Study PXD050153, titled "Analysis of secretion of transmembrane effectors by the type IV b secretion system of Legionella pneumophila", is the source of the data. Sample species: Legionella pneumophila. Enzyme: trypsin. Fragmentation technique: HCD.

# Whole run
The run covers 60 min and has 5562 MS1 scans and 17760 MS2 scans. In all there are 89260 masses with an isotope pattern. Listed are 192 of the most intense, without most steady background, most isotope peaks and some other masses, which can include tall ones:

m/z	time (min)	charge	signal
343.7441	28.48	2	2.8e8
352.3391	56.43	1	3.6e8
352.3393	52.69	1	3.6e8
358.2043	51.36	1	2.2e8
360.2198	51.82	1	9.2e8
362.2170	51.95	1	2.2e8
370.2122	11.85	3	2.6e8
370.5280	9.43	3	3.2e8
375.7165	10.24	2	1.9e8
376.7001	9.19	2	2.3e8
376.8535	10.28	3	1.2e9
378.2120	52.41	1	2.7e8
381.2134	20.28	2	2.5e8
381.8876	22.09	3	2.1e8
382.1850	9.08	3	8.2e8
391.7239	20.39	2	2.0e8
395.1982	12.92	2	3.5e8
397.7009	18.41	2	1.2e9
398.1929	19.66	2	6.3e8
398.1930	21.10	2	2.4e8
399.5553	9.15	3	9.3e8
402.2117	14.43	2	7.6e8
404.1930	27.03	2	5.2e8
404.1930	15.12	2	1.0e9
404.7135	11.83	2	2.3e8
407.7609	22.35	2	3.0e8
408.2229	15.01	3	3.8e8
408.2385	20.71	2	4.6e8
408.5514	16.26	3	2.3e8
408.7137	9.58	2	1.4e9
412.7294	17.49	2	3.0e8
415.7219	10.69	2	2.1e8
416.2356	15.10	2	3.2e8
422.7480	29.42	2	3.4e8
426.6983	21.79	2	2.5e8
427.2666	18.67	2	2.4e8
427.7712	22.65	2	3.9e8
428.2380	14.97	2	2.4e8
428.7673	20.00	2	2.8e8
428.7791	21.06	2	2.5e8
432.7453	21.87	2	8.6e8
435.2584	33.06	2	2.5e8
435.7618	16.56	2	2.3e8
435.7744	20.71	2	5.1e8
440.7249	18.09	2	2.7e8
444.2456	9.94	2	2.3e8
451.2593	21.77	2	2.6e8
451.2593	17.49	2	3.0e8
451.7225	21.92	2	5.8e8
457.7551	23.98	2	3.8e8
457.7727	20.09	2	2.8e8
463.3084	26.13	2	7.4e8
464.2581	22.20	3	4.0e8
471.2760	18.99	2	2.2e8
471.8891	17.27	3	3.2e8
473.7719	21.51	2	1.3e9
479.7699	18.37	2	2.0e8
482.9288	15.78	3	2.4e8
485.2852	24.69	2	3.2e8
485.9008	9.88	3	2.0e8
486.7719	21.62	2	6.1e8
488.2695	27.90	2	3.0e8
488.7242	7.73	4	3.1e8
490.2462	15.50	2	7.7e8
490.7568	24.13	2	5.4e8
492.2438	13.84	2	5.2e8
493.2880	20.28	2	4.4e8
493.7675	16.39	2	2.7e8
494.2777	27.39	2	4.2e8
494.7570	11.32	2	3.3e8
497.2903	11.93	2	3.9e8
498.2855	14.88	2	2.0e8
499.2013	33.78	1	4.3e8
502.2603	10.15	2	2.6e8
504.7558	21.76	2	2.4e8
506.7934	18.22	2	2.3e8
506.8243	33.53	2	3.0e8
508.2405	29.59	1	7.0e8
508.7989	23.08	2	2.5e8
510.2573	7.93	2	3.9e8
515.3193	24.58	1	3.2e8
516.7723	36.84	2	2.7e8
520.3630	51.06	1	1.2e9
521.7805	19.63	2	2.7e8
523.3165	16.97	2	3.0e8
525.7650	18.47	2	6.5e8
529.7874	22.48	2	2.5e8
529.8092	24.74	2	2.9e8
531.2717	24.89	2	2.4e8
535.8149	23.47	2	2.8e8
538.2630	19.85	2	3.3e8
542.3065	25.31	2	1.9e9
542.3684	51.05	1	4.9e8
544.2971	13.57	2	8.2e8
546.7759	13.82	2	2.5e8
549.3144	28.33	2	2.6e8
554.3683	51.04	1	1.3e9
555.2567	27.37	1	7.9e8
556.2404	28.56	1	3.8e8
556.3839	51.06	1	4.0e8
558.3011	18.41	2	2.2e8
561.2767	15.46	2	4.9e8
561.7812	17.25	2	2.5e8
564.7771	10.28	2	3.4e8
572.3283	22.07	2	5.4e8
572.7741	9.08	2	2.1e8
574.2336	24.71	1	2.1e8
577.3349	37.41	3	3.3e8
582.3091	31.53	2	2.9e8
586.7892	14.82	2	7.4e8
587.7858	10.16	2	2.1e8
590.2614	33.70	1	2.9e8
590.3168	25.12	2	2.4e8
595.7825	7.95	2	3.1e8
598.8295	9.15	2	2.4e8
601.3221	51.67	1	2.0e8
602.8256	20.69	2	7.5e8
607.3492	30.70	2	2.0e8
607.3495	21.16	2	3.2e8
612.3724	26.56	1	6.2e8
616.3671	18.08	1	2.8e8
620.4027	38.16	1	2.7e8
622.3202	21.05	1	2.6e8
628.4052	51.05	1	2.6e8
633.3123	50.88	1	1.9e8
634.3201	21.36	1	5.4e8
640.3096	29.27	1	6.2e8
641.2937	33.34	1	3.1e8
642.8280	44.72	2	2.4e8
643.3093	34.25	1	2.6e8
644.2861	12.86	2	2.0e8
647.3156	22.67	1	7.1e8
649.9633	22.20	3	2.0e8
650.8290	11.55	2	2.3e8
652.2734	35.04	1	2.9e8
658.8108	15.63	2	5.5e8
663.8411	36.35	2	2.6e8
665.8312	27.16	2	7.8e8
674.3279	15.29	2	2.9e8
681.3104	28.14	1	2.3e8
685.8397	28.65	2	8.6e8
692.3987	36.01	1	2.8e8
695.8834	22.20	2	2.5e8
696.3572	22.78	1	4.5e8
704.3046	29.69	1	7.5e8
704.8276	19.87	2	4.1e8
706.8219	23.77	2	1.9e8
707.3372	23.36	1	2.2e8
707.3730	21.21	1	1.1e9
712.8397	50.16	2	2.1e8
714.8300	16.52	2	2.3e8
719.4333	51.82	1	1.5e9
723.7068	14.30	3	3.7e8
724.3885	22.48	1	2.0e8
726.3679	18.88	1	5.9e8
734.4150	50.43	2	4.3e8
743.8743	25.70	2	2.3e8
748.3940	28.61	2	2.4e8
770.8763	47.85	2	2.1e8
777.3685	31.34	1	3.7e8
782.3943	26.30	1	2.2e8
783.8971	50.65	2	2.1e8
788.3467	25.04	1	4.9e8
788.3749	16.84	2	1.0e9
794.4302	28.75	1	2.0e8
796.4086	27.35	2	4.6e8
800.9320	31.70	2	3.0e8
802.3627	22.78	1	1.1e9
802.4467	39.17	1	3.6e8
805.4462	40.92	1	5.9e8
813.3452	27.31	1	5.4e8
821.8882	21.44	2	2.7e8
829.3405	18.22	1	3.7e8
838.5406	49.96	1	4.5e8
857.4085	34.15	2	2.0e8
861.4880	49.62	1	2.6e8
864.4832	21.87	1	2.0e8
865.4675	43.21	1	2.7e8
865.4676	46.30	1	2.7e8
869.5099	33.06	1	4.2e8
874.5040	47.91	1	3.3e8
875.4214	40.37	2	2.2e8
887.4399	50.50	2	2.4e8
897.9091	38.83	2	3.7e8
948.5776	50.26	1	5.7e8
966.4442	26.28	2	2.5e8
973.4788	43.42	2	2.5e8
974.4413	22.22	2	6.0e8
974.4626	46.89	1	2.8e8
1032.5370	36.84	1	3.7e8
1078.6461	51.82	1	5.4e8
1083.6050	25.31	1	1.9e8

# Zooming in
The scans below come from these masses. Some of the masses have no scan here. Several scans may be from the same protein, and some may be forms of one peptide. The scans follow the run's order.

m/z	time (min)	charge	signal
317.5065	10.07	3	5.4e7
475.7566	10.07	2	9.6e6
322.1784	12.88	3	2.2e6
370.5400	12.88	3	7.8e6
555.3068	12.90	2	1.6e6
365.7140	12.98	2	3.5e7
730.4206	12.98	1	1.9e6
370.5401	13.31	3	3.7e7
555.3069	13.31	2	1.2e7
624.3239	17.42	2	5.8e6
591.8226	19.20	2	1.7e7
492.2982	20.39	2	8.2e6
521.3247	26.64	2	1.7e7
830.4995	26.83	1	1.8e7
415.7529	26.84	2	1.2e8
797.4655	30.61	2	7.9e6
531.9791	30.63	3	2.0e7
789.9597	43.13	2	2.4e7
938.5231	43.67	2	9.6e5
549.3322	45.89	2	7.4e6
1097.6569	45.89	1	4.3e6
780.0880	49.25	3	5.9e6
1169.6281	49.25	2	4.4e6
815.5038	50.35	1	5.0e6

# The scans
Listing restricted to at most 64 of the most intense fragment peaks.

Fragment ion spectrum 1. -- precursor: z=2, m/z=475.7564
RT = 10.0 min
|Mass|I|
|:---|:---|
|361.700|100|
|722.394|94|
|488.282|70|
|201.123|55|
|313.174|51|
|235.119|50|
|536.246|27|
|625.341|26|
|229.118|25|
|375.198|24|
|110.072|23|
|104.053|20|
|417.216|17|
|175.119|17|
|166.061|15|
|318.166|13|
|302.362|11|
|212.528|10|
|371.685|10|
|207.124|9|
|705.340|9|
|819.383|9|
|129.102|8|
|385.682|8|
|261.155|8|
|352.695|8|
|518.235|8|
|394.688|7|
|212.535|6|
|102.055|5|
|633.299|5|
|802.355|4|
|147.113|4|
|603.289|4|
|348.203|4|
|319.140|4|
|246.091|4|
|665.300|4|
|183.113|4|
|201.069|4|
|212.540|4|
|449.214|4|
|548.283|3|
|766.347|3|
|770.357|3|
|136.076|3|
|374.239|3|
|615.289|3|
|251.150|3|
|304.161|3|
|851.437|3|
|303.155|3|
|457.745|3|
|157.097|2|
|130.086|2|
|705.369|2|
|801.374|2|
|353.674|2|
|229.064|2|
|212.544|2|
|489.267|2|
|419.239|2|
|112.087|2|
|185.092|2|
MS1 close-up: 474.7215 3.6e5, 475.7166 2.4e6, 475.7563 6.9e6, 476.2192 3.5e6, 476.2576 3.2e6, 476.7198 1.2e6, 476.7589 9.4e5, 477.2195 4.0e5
Peaks accounted for: 102.055 = imm(E) | 110.072 = imm(H) | 112.087 = imm(R-NH3) | 175.119 = y1 | 201.123 = a2 | 207.124 = int PH-CO | 229.118 = b2 | 235.119 = int PH | 251.150 = int HL | 304.161 = y2 | 313.174 = y5^2 | 348.203 = int PHL | 352.695 = y6-H2O^2 | 361.700 = y6^2 | 375.198 = y3 | 417.216 = y7-H2O^2 | 419.239 = int PHLA | 488.282 = y4 | 548.283 = int PHLAE | 625.341 = y5 | 705.369 = y6-NH3 | 722.394 = y6 | 851.437 = y7
Candidate sequences:
  VEPHLAER (99%)
Source protein: Trypsin-like peptidase domain-containing protein (JBK99_10065, A0A2S8CCL6)
Likely co-fragmented peptide: MNTDDINK, charge 2, m/z 475.72; its peaks: 147.113 = y1 | 246.091 = b2 | 261.155 = y2 | 374.239 = y3 | 489.267 = y4 | 705.340 = y6 | 819.383 = y7

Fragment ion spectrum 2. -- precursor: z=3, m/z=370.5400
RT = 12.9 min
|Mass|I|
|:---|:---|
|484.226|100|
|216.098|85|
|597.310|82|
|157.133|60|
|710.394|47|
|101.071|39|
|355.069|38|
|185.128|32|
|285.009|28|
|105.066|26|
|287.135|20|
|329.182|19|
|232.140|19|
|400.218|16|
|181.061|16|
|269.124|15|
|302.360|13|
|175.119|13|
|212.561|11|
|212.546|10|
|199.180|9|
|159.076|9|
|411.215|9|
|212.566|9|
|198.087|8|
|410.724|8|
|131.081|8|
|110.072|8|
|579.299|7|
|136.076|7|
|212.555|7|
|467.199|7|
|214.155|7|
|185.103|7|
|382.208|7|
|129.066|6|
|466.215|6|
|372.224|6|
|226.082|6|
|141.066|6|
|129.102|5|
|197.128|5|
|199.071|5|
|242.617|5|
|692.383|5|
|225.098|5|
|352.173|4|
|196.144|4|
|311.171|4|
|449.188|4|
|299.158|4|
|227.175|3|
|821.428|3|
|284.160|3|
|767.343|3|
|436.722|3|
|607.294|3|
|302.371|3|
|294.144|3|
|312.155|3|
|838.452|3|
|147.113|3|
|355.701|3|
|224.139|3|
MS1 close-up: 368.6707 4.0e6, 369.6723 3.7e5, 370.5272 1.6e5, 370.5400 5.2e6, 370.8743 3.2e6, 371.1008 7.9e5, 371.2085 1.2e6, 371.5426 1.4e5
Peaks accounted for: 101.071 = imm(Q) | 110.072 = imm(H) | 131.081 = int AS-CO | 141.066 = int AS-H2O | 157.133 = a2 | 159.076 = int AS | 175.119 = y1 | 185.103 = y3^2 | 185.128 = b2 | 198.087 = int SQ-H2O | 199.180 = int II-CO | 216.098 = int SQ | 227.175 = int II | 232.140 = y2 | 242.617 = y4^2 | 269.124 = int ASQ-H2O | 287.135 = int ASQ | 299.158 = y5^2 | 311.171 = int SQI-H2O | 329.182 = int SQI | 352.173 = y3-NH3 | 355.701 = y6^2 | 372.224 = a4 | 382.208 = b4-H2O | 400.218 = b4 | 411.215 = y7-NH3^2 | 466.215 = y4-H2O | 467.199 = y4-NH3 | 484.226 = y4 | 597.310 = y5 | 710.394 = y6 | 821.428 = y7-NH3 | 838.452 = y7
Candidate sequences:
  IASQIIN[Deamidated]HGR (99%)
Source protein: Trypsin-like peptidase domain-containing protein (JBK99_10065, A0A2S8CCL6)

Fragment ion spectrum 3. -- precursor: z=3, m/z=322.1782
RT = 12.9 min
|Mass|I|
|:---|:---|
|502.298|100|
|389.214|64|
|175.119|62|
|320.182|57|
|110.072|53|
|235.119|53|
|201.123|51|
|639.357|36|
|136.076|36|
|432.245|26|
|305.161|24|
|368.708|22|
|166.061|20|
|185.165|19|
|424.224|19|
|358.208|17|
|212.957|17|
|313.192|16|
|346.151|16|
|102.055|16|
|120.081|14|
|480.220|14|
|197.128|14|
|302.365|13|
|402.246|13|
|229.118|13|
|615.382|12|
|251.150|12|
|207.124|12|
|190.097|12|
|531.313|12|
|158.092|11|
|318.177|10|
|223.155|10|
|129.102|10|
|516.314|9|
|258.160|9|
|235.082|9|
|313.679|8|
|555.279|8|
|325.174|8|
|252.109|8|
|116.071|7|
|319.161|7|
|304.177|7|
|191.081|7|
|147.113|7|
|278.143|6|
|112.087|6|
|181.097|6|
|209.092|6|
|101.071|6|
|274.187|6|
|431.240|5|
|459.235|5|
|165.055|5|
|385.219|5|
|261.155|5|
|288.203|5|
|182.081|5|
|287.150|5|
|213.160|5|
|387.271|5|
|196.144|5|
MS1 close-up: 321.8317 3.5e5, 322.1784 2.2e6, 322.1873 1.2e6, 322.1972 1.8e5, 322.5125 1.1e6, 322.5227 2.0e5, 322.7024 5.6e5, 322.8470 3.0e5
Compared with scan 1, the neutral mass is about 14.01 Da heavier. Shared peaks include scan 1's b2 and y1. Moved by the same mass, divided by the ion's charge: that scan's y2 to 318.177, y3 to 389.214, y4 to 502.298, y5 to 639.357, y5^2 to 320.182.
Peaks accounted for: 102.055 = imm(E) | 110.072 = imm(H) | 112.087 = imm(R-NH3) | 158.092 = y1-NH3 | 175.119 = y1 | 201.123 = a2 | 207.124 = int PH-CO | 223.155 = int HL-CO | 229.118 = b2 | 235.119 = int PH | 251.150 = int HL | 318.177 = y2 | 320.182 = y5^2 | 368.708 = y6^2 | 389.214 = y3 | 424.224 = y7-H2O^2 | 502.298 = y4 | 639.357 = y5
Candidate sequences:
  VEPHLAE[Methyl]R (90%)
Source protein: Trypsin-like peptidase domain-containing protein (JBK99_10065, A0A2S8CCL6)

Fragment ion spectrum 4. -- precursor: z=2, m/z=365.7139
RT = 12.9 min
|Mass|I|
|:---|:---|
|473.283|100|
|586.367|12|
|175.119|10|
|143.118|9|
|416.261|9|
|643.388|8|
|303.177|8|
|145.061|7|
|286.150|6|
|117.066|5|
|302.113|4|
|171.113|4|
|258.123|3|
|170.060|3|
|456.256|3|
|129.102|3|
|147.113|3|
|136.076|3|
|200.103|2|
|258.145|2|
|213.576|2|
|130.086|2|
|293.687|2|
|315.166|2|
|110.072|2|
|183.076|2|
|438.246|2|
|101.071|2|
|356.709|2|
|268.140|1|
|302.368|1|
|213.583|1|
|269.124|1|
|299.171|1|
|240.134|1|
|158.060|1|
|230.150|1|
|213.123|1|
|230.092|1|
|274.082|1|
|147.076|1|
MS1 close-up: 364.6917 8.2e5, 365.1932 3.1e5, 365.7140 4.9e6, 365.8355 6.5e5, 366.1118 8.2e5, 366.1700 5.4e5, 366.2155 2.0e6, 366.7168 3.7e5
Peaks accounted for: 101.071 = imm(Q) | 117.066 = a2 | 143.118 = int GI-CO | 145.061 = b2 | 171.113 = int GI | 175.119 = y1 | 230.150 = a3 | 240.134 = b3-H2O | 258.145 = b3 | 286.150 = y2-NH3 | 293.687 = y5^2 | 299.171 = int GIQ | 303.177 = y2 | 315.166 = b4 | 356.709 = prec-H2O^2 | 416.261 = y3 | 456.256 = y4-NH3 | 473.283 = y4 | 586.367 = y5 | 643.388 = y6
Candidate sequences:
  SGIGIQR (99%)
Source protein: Trypsin-like peptidase domain-containing protein (JBK99_10065, A0A2S8CCL6)

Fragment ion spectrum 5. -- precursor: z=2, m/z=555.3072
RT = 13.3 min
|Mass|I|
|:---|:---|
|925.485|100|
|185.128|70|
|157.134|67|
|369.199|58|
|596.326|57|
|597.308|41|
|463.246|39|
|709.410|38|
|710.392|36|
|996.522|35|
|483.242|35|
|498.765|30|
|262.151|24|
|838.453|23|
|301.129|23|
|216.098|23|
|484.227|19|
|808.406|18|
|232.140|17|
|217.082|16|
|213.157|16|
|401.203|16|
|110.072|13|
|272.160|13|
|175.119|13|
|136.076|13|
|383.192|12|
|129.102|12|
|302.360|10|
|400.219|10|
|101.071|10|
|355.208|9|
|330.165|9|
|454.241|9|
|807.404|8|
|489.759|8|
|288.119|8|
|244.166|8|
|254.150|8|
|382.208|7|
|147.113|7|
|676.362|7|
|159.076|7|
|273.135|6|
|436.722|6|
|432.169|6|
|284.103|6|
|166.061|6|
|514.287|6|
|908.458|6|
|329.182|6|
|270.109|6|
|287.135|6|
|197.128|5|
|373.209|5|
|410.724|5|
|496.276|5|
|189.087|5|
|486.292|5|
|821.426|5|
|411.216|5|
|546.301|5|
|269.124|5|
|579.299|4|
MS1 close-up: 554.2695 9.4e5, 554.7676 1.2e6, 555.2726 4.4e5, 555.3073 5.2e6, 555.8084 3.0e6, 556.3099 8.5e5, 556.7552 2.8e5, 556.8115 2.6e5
The same neutral mass as scan 2, at another charge and at about the same time. A modification may sit on another residue here, which would move the fragments between the two sites. Shared peaks include scan 2's b2, y1, y2 and y7.
Peaks accounted for: 110.072 = imm(H) | 157.134 = a2 | 159.076 = int AS | 175.119 = y1 | 185.128 = b2 | 189.087 = int SQ[Deamidated]-CO | 217.082 = int SQ[Deamidated] | 232.140 = y2 | 244.166 = a3 | 254.150 = b3-H2O | 270.109 = int ASQ[Deamidated]-H2O | 272.160 = b3 | 288.119 = int ASQ[Deamidated] | 330.165 = int SQ[Deamidated]I | 355.208 = y6^2 | 369.199 = y3 | 373.209 = a4 | 383.192 = b4-H2O | 401.203 = b4 | 411.216 = y7-NH3^2 | 454.241 = y8-H2O^2 | 463.246 = y8^2 | 483.242 = y4 | 486.292 = a5 | 489.759 = y9-H2O^2 | 496.276 = b5-H2O | 498.765 = y9^2 | 514.287 = b5 | 546.301 = prec-H2O^2 | 579.299 = y5-NH3 | 596.326 = y5 | 709.410 = y6 | 821.426 = y7-NH3 | 838.453 = y7 | 908.458 = y8-NH3 | 925.485 = y8 | 996.522 = y9
Candidate sequences:
  IASQ[Deamidated]IINHGR (90%)
Source protein: Trypsin-like peptidase domain-containing protein (JBK99_10065, A0A2S8CCL6)

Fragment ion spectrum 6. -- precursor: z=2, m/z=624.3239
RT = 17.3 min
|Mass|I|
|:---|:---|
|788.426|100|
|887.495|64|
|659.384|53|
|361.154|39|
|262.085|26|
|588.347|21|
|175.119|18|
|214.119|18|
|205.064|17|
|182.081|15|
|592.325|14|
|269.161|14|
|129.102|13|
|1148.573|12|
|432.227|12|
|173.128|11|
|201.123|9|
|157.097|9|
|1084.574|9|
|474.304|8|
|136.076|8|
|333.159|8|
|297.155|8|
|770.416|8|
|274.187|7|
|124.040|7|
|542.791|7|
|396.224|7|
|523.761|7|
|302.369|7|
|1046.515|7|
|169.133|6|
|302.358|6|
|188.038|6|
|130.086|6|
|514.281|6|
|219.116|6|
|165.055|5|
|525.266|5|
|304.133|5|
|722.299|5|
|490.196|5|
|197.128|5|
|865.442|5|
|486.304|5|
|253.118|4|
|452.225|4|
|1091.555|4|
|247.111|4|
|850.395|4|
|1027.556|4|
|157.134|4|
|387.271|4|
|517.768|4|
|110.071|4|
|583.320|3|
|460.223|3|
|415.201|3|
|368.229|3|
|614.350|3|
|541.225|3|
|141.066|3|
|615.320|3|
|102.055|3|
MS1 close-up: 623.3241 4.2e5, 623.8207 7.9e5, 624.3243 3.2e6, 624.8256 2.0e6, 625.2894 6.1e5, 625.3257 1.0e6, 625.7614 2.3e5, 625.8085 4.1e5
Peaks accounted for: 102.055 = imm(E) | 129.102 = a2 | 157.097 = b2 | 173.128 = int SI-CO | 175.119 = y1 | 201.123 = int SI | 205.064 = int GM[Oxidation] | 214.119 = b3 | 219.116 = int M[Oxidation]V-CO | 247.111 = int M[Oxidation]V | 262.085 = int GGM[Oxidation] | 274.187 = y2 | 297.155 = b4-CH4SO | 304.133 = int GM[Oxidation]V | 333.159 = a4 | 361.154 = b4 | 387.271 = y3 | 396.224 = b5-CH4SO | 432.227 = a5 | 460.223 = b5 | 474.304 = y4 | 517.768 = y9^2 | 525.266 = b6-CH4SO | 588.347 = y5 | 592.325 = prec-CH4SO^2 | 615.320 = prec-H2O^2 | 659.384 = y6 | 770.416 = y7-H2O | 788.426 = y7 | 887.495 = y8 | 1027.556 = y10-CH4SO | 1084.574 = y11-CH4SO | 1091.555 = y10 | 1148.573 = y11
Candidate sequences:
  VGGM[Oxidation]VEANSIVR (99%)
Source protein: Cytochrome c-type biogenesis protein CcmE (ccmE, Q8RPN9)

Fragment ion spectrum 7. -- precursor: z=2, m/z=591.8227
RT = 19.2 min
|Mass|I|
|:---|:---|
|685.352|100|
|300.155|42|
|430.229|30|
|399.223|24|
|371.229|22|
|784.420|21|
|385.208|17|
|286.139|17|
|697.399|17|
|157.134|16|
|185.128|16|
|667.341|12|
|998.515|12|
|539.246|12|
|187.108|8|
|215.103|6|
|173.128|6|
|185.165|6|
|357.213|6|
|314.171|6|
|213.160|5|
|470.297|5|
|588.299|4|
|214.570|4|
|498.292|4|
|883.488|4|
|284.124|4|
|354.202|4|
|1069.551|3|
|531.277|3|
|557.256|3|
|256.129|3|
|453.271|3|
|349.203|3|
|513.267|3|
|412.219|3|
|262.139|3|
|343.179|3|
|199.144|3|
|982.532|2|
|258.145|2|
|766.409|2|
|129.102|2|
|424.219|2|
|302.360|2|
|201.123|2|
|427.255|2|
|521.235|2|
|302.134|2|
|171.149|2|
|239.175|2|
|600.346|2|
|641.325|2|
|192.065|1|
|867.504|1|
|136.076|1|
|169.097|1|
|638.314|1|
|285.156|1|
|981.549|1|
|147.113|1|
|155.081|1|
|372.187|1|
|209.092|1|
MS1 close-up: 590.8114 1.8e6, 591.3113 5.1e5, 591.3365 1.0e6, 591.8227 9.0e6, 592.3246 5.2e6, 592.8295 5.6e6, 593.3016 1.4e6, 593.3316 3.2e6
Peaks accounted for: 129.102 = y1-H2O | 147.113 = y1 | 155.081 = int PG | 157.134 = a2 | 169.097 = int PA | 171.149 = int VV-CO | 185.128 = b2 | 187.108 = int DV-CO | 199.144 = int VV | 215.103 = int DV | 256.129 = int PGT | 262.139 = y2 | 284.124 = int PAD | 286.139 = y6-NH3^2 | 300.155 = b3 | 314.171 = int DVV | 343.179 = y7^2 | 371.229 = a4 | 385.208 = int ADVV | 399.223 = b4 | 412.219 = y4-H2O | 424.219 = int PGTPA | 430.229 = y4 | 470.297 = a5 | 498.292 = b5 | 513.267 = y5-H2O | 531.277 = y5 | 539.246 = int PGTPAD | 588.299 = y6 | 667.341 = y7-H2O | 685.352 = y7 | 766.409 = y8-H2O | 784.420 = y8 | 883.488 = y9 | 998.515 = y10 | 1069.551 = y11
Candidate sequences:
  IADVVPGTPADK (99%)
Source protein: Trypsin-like peptidase domain-containing protein (JBK99_10065, A0A2S8CCL6)

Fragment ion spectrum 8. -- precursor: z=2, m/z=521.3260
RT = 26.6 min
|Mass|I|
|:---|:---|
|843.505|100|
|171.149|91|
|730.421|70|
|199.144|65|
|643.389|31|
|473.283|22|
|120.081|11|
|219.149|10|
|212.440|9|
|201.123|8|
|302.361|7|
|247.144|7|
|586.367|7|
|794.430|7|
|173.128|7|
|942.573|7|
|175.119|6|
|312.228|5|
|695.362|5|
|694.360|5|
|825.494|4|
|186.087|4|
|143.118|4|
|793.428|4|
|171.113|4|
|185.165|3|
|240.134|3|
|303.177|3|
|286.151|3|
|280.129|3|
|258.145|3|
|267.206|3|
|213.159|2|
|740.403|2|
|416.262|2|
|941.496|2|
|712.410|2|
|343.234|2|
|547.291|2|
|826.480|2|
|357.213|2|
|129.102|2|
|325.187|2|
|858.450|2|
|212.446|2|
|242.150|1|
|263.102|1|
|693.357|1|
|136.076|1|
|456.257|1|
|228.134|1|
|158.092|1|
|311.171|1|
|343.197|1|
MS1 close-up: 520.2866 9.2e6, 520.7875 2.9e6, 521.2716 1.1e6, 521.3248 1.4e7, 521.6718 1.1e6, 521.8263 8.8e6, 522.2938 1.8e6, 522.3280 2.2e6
Compared with scan 4, the neutral mass is about 311.22 Da heavier. Recurring here: that scan's y1, y2, y3, y4, y5 and y6.
Peaks accounted for: 143.118 = int GI-CO | 158.092 = y1-NH3 | 171.113 = int GI | 171.149 = a2 | 173.128 = int LS-CO | 175.119 = y1 | 185.165 = int VL-CO | 199.144 = b2 | 201.123 = int LS | 213.159 = int VL | 228.134 = int GIG | 240.134 = int LSG-H2O | 242.150 = int IQ | 258.145 = int LSG | 286.151 = y2-NH3 | 303.177 = y2 | 312.228 = b3 | 357.213 = int VLSG | 416.262 = y3 | 456.257 = y4-NH3 | 473.283 = y4 | 586.367 = y5 | 643.389 = y6 | 712.410 = y7-H2O | 730.421 = y7 | 825.494 = y8-H2O | 826.480 = y8-NH3 | 843.505 = y8 | 942.573 = y9
Candidate sequences:
  VVLSGIGIQR (99%)
Source protein: Trypsin-like peptidase domain-containing protein (JBK99_10065, A0A2S8CCL6)

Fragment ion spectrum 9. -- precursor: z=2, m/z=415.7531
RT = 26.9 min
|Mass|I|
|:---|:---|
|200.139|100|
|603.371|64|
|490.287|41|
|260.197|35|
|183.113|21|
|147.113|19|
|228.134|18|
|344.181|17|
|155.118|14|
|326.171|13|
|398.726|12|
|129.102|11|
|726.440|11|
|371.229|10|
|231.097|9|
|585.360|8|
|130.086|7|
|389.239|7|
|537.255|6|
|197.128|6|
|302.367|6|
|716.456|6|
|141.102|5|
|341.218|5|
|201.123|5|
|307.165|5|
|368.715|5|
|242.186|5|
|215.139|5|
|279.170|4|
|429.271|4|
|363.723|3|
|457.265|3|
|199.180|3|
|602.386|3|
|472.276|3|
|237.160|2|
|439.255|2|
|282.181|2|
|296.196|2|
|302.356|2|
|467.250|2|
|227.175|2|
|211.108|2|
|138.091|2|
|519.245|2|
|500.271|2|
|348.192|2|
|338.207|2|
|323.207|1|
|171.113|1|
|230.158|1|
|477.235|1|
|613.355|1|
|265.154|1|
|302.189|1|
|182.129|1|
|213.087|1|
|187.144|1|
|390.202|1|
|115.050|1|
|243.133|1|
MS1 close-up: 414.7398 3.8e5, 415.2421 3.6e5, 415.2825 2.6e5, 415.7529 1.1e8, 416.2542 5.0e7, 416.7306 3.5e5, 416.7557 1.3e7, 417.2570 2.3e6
Peaks accounted for: 129.102 = y1-H2O | 130.086 = y1-NH3 | 147.113 = y1 | 187.144 = int LT-CO | 197.128 = int LT-H2O | 199.180 = int LL-CO | 200.139 = a2 | 211.108 = b2-NH3 | 213.087 = int TE-H2O | 215.139 = int LT | 227.175 = int LL | 228.134 = b2 | 231.097 = int TE | 242.186 = y2-H2O | 243.133 = int EI | 260.197 = y2 | 302.189 = y5^2 | 323.207 = b3-H2O | 326.171 = int LTE-H2O | 341.218 = b3 | 344.181 = int LTE | 371.229 = y3-H2O | 389.239 = y3 | 457.265 = int LLTE | 472.276 = y4-H2O | 490.287 = y4 | 585.360 = y5-H2O | 603.371 = y5 | 716.456 = y6
Candidate sequences:
  NLLTEIK (98%)
Source protein: Trypsin-like peptidase domain-containing protein (JBK99_10065, A0A2S8CCL6)

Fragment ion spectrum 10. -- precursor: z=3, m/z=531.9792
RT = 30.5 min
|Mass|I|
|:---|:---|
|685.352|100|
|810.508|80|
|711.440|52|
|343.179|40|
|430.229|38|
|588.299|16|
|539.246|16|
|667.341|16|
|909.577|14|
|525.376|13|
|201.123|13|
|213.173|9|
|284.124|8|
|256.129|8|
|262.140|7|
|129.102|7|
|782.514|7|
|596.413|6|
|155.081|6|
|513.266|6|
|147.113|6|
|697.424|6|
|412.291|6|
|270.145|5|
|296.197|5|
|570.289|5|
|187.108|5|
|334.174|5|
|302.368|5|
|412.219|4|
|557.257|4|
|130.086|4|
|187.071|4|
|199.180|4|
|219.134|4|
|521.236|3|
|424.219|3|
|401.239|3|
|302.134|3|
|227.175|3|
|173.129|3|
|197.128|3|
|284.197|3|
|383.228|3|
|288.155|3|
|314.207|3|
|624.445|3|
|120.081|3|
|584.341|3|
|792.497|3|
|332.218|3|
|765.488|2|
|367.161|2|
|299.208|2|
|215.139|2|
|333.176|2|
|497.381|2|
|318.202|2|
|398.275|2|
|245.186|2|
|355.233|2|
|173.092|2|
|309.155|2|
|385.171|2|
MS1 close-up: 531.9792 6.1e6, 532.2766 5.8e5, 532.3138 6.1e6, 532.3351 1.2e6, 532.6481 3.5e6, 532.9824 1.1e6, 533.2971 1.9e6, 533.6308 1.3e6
Relative to scan 7, the neutral mass is about 411.28 Da heavier. Recurring here: scan 7's y1, y2, y4, y6, y7 and y7^2. Moved by the same mass: that scan's b2 to 596.413 (b6 here), b3 to 711.440 (b7 here), b4 to 810.508 (b8 here), b5 to 909.577 (b9 here).
Peaks accounted for: 129.102 = y1-H2O | 130.086 = y1-NH3 | 147.113 = y1 | 155.081 = int PG | 187.071 = int AD | 197.128 = int VP | 199.180 = int IL-CO | 227.175 = int IL | 256.129 = int PGT | 262.140 = y2 | 270.145 = int TPA | 284.124 = int PAD | 284.197 = int GIL | 296.197 = int VVP | 299.208 = b3 | 333.176 = y3 | 334.174 = y7-H2O^2 | 343.179 = y7^2 | 385.171 = int TPAD | 412.219 = y4-H2O | 412.291 = b4 | 424.219 = int PGTPA | 430.229 = y4 | 497.381 = a5 | 513.266 = y5-H2O | 525.376 = b5 | 539.246 = int PGTPAD | 570.289 = y6-H2O | 588.299 = y6 | 596.413 = b6 | 667.341 = y7-H2O | 685.352 = y7 | 711.440 = b7 | 782.514 = a8 | 792.497 = b8-H2O | 810.508 = b8 | 909.577 = b9
Candidate sequences:
  KGILIADVVPGTPADK (99%)
Source protein: Trypsin-like peptidase domain-containing protein (JBK99_10065, A0A2S8CCL6)

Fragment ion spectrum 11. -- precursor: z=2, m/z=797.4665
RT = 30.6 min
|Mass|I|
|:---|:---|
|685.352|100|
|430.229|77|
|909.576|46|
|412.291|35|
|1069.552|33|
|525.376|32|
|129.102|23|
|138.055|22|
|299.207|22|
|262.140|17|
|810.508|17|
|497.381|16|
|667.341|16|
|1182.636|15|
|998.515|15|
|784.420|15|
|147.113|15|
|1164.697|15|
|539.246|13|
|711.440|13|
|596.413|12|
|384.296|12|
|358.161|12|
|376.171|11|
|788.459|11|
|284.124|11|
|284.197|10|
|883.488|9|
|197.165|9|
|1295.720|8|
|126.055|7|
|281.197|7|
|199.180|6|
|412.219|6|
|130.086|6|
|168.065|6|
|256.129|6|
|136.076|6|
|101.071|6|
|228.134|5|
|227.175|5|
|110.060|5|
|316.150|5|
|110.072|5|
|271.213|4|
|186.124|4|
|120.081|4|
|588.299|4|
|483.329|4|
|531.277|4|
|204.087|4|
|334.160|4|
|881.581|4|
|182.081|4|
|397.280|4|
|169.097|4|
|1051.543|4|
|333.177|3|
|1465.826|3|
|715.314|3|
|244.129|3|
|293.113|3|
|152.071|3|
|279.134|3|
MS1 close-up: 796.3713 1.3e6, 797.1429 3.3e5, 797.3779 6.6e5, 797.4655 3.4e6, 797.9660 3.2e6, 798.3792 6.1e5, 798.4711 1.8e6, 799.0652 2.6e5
The same neutral mass as scan 10, at another charge and at about the same time. Recurring here: that scan's b8, b9, y1, y2, y3, y4, y6 and y7.
Peaks accounted for: 129.102 = y1-H2O | 130.086 = y1-NH3 | 147.113 = y1 | 169.097 = b2-NH3 | 186.124 = b2 | 199.180 = int IL-CO | 227.175 = int IL | 244.129 = y2-H2O | 256.129 = int PGT | 262.140 = y2 | 271.213 = a3 | 281.197 = b3-H2O | 284.124 = int PAD | 284.197 = int GIL | 299.207 = b3 | 316.150 = y3-NH3 | 333.177 = y3 | 384.296 = a4 | 397.280 = int GILI | 412.219 = y4-H2O | 412.291 = b4 | 430.229 = y4 | 497.381 = a5 | 525.376 = b5 | 531.277 = y5 | 539.246 = int PGTPAD | 588.299 = y6 | 596.413 = b6 | 667.341 = y7-H2O | 685.352 = y7 | 711.440 = b7 | 784.420 = y8 | 788.459 = prec-H2O^2 | 810.508 = b8 | 881.581 = a9 | 883.488 = y9 | 909.576 = b9 | 998.515 = y10 | 1051.543 = y11-H2O | 1069.552 = y11 | 1164.697 = b12 | 1182.636 = y12 | 1295.720 = y13 | 1465.826 = y15
Candidate sequences:
  KGILIADVVPGTPADK (99%)
Source protein: Trypsin-like peptidase domain-containing protein (JBK99_10065, A0A2S8CCL6)

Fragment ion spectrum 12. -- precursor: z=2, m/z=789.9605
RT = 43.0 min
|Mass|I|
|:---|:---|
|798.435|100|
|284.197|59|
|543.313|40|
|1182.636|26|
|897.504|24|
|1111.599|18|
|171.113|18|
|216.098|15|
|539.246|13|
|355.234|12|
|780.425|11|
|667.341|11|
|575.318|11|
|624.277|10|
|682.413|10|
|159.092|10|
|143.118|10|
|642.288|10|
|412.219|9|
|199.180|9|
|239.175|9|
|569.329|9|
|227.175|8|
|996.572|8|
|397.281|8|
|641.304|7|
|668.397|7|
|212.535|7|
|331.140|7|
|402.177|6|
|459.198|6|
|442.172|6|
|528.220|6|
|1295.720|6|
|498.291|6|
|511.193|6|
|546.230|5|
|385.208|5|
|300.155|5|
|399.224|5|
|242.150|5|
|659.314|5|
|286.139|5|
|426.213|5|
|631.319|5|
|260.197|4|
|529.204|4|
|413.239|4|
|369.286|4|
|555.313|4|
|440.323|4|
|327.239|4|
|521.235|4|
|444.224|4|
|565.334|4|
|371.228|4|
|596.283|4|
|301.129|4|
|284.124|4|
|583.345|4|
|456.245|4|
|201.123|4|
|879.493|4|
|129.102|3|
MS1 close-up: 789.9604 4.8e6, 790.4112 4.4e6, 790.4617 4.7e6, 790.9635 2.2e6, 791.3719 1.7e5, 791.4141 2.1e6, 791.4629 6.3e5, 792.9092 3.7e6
Peaks accounted for: 143.118 = a2 | 171.113 = b2 | 199.180 = int IL-CO | 227.175 = int IL | 260.197 = y2 | 284.124 = int PAD | 284.197 = b3 | 286.139 = int ADV | 300.155 = int IAD | 369.286 = a4 | 385.208 = int ADVV | 397.281 = b4 | 399.224 = int IADV | 412.219 = int PADK | 413.239 = int LIAD | 539.246 = int PGTPAD | 543.313 = y5 | 565.334 = b6-H2O | 583.345 = b6 | 682.413 = b7 | 780.425 = y8-H2O | 798.435 = y8 | 879.493 = y9-H2O | 897.504 = y9 | 996.572 = y10 | 1111.599 = y11 | 1182.636 = y12 | 1295.720 = y13
Candidate sequences:
  GILIADVVPGTPADKL (99%)
Source protein: Trypsin-like peptidase domain-containing protein (JBK99_10065, A0A2S8CCL6)

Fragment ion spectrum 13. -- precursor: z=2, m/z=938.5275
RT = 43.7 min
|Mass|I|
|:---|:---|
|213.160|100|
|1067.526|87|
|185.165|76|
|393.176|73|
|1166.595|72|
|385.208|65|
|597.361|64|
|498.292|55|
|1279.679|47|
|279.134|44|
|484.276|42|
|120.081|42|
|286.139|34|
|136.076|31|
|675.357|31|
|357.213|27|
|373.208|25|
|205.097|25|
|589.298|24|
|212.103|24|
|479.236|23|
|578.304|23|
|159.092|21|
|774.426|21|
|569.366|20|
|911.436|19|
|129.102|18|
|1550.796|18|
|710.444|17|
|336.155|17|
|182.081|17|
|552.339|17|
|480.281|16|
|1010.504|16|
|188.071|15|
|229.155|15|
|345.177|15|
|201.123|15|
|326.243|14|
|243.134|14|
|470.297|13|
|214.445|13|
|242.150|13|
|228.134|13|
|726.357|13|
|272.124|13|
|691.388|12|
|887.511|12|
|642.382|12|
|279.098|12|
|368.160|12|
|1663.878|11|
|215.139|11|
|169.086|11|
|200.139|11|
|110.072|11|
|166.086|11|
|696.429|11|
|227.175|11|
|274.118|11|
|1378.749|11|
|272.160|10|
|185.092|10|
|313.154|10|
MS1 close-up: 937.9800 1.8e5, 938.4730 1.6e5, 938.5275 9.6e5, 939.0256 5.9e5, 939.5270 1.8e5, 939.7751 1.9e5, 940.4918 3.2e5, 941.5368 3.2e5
Peaks accounted for: 110.072 = imm(H) | 136.076 = imm(Y) | 182.081 = y1 | 185.165 = a2 | 212.103 = int PN | 213.160 = b2 | 272.124 = int GDV | 279.098 = y2-NH3 | 286.139 = int LGD | 326.243 = b3 | 385.208 = int VLGD | 393.176 = y3 | 470.297 = a5 | 480.281 = b5-H2O | 498.292 = b5 | 569.366 = a6 | 589.298 = y5 | 597.361 = b6 | 710.444 = b7 | 726.357 = y6 | 911.436 = y8 | 1010.504 = y9 | 1067.526 = y10 | 1166.595 = y11 | 1279.679 = y12 | 1378.749 = y13 | 1550.796 = y15 | 1663.878 = y16
Candidate sequences:
  IVLGDVIVGVNAHPVPNY (90%)
Source protein: Trypsin-like peptidase domain-containing protein (JBK99_10065, A0A2S8CCL6)

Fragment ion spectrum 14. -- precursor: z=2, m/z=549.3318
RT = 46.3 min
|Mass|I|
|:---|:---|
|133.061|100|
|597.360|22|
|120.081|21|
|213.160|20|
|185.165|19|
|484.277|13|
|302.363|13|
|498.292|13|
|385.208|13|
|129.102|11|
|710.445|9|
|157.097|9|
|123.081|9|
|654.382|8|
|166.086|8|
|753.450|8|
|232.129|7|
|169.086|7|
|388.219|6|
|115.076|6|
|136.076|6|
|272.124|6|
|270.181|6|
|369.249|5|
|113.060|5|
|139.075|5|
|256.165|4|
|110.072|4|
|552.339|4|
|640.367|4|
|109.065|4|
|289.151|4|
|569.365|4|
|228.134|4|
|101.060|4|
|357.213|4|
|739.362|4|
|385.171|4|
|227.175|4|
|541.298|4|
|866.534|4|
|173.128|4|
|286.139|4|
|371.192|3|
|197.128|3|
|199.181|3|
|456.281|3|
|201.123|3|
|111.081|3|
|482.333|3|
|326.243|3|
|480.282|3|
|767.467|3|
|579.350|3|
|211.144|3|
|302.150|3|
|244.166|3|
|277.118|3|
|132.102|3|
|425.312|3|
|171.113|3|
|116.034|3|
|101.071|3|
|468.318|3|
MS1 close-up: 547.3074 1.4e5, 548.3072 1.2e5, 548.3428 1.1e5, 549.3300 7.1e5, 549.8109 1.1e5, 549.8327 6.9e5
Against scan 13, the neutral mass is about 778.39 Da lighter. Recurring here: that scan's b2, b3, b5, b6 and b7.
Peaks accounted for: 116.034 = y1-NH3 | 129.102 = int VG-CO | 133.061 = y1 | 157.097 = int VG | 171.113 = int LG | 185.165 = a2 | 213.160 = b2 | 232.129 = y2 | 256.165 = int VGV | 270.181 = int VLG | 272.124 = y3-NH3 | 286.139 = int LGD | 289.151 = y3 | 326.243 = b3 | 369.249 = int VIVG | 371.192 = y4-NH3 | 385.208 = int VLGD | 388.219 = y4 | 480.282 = b5-H2O | 484.277 = y5-NH3 | 498.292 = b5 | 569.365 = a6 | 579.350 = b6-H2O | 597.360 = b6 | 710.445 = b7 | 866.534 = b9
Candidate sequences:
  IVLGDVIVGVN (99%)
Source protein: Trypsin-like peptidase domain-containing protein (JBK99_10065, A0A2S8CCL6)

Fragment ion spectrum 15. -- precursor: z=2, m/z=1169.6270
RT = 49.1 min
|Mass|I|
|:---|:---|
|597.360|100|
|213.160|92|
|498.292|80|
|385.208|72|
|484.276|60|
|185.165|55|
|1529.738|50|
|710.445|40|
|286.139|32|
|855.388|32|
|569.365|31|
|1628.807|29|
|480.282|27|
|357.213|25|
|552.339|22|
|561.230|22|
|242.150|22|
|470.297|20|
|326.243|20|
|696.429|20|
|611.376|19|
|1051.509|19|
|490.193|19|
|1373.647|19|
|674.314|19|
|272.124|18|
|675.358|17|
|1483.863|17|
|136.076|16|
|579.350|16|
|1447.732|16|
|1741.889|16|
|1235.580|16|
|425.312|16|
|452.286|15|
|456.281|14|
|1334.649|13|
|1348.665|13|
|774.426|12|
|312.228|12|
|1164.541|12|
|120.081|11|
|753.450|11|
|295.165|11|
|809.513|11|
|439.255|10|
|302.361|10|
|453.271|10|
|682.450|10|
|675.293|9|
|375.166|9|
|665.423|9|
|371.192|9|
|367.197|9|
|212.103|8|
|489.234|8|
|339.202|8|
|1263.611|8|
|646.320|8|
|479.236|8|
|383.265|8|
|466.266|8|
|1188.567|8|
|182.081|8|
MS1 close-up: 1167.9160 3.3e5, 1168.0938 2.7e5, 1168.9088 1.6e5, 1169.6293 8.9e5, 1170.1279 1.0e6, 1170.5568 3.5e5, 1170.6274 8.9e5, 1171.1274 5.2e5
Compared with scan 13, this peptide measures about 462.20 Da heavier. Recurring here: that scan's b2, b3, b5, b6, b7 and y1. Shifted by that mass: scan 13's y3 to 855.388 (y7 here), y5 to 1051.509 (y9 here), y6 to 1188.567 (y10 here), y8 to 1373.647 (y12 here), y10 to 1529.738 (y14 here).
Peaks accounted for: 136.076 = imm(Y) | 182.081 = y1 | 185.165 = a2 | 212.103 = int PN | 213.160 = b2 | 272.124 = int GDV | 286.139 = int LGD | 295.165 = y2 | 312.228 = int VIV | 326.243 = b3 | 375.166 = int PNY | 383.265 = b4 | 385.208 = int VLGD | 470.297 = a5 | 480.282 = b5-H2O | 490.193 = int PNYD | 498.292 = b5 | 561.230 = int PNYDA | 569.365 = a6 | 579.350 = b6-H2O | 597.360 = b6 | 674.314 = int PNYDAL | 682.450 = a7 | 710.445 = b7 | 809.513 = b8 | 855.388 = y7 | 1051.509 = y9 | 1188.567 = y10 | 1373.647 = y12 | 1483.863 = b15 | 1529.738 = y14 | 1628.807 = y15 | 1741.889 = y16
Candidate sequences:
  IVLGDVIVGVNAHPVPNYDALY (99%)
Source protein: Trypsin-like peptidase domain-containing protein (JBK99_10065, A0A2S8CCL6)

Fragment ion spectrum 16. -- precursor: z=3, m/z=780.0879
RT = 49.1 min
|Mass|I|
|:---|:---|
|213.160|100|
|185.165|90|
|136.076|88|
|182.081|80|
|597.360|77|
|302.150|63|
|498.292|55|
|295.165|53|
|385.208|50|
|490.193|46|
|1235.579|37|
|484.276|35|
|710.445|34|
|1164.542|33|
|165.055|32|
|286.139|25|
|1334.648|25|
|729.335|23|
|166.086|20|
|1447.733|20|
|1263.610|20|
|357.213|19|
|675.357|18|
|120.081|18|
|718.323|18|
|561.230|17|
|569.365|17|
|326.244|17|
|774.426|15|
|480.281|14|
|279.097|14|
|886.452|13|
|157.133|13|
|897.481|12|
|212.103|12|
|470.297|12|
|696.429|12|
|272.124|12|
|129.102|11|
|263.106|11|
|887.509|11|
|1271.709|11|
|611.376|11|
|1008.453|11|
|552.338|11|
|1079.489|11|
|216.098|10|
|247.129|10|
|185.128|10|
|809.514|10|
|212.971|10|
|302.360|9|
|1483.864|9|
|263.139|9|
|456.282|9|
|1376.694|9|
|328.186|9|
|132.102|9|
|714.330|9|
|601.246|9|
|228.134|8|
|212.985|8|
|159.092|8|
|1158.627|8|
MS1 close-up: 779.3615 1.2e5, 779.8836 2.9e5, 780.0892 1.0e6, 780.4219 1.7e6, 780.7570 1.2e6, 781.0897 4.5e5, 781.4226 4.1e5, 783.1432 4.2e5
The same neutral mass as scan 15, in a different charge state and at about the same time. Shared peaks include that scan's b3, b5, b6, b7, b8, b15, y1 and y2.
Peaks accounted for: 136.076 = imm(Y) | 157.133 = int AL-CO | 182.081 = y1 | 185.128 = int AL | 185.165 = a2 | 212.103 = int PN | 213.160 = b2 | 272.124 = int GDV | 279.097 = int YD | 286.139 = int LGD | 295.165 = y2 | 326.244 = b3 | 328.186 = int DVI | 385.208 = int VLGD | 470.297 = a5 | 480.281 = b5-H2O | 490.193 = int PNYD | 498.292 = b5 | 561.230 = int PNYDA | 569.365 = a6 | 597.360 = b6 | 710.445 = b7 | 809.514 = b8 | 1483.864 = b15
Candidate sequences:
  IVLGDVIVGVNAHPVPNYDALY (90%)
Source protein: Trypsin-like peptidase domain-containing protein (JBK99_10065, A0A2S8CCL6)

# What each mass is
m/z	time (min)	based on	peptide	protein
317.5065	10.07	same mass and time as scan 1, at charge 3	VEPHLAER	Trypsin-like peptidase domain-containing protein (A0A2S8CCL6)
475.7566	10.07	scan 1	VEPHLAER	Trypsin-like peptidase domain-containing protein (A0A2S8CCL6)
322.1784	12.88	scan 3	VEPHLAE[Methyl]R	Trypsin-like peptidase domain-containing protein (A0A2S8CCL6)
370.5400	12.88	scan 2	IASQIIN[Deamidated]HGR	Trypsin-like peptidase domain-containing protein (A0A2S8CCL6)
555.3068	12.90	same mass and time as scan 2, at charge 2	IASQIIN[Deamidated]HGR	Trypsin-like peptidase domain-containing protein (A0A2S8CCL6)
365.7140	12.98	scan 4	SGIGIQR	Trypsin-like peptidase domain-containing protein (A0A2S8CCL6)
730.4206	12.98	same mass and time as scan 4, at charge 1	SGIGIQR	Trypsin-like peptidase domain-containing protein (A0A2S8CCL6)
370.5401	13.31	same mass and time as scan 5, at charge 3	IASQ[Deamidated]IINHGR	Trypsin-like peptidase domain-containing protein (A0A2S8CCL6)
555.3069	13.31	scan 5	IASQ[Deamidated]IINHGR	Trypsin-like peptidase domain-containing protein (A0A2S8CCL6)
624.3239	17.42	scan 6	VGGM[Oxidation]VEANSIVR	ccmE
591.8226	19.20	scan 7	IADVVPGTPADK	Trypsin-like peptidase domain-containing protein (A0A2S8CCL6)
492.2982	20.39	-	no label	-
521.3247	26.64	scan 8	VVLSGIGIQR	Trypsin-like peptidase domain-containing protein (A0A2S8CCL6)
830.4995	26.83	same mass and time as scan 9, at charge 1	NLLTEIK	Trypsin-like peptidase domain-containing protein (A0A2S8CCL6)
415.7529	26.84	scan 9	NLLTEIK	Trypsin-like peptidase domain-containing protein (A0A2S8CCL6)
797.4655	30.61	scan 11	KGILIADVVPGTPADK	Trypsin-like peptidase domain-containing protein (A0A2S8CCL6)
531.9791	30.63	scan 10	KGILIADVVPGTPADK	Trypsin-like peptidase domain-containing protein (A0A2S8CCL6)
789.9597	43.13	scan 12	GILIADVVPGTPADKL	Trypsin-like peptidase domain-containing protein (A0A2S8CCL6)
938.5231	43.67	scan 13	IVLGDVIVGVNAHPVPNY	Trypsin-like peptidase domain-containing protein (A0A2S8CCL6)
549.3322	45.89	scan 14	IVLGDVIVGVN	Trypsin-like peptidase domain-containing protein (A0A2S8CCL6)
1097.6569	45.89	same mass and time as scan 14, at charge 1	IVLGDVIVGVN	Trypsin-like peptidase domain-containing protein (A0A2S8CCL6)
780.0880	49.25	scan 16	IVLGDVIVGVNAHPVPNYDALY	Trypsin-like peptidase domain-containing protein (A0A2S8CCL6)
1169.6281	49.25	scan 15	IVLGDVIVGVNAHPVPNYDALY	Trypsin-like peptidase domain-containing protein (A0A2S8CCL6)
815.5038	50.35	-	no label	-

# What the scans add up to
- Scans 1, 2, 3, 4, 5, 7, 8, 9, 10, 11, 12, 13, 14, 15 and 16: 11 peptides of Trypsin-like peptidase domain-containing protein (JBK99_10065, A0A2S8CCL6). These scans cover residues 246-273, 278-294 and 307-335 of its 363 residues.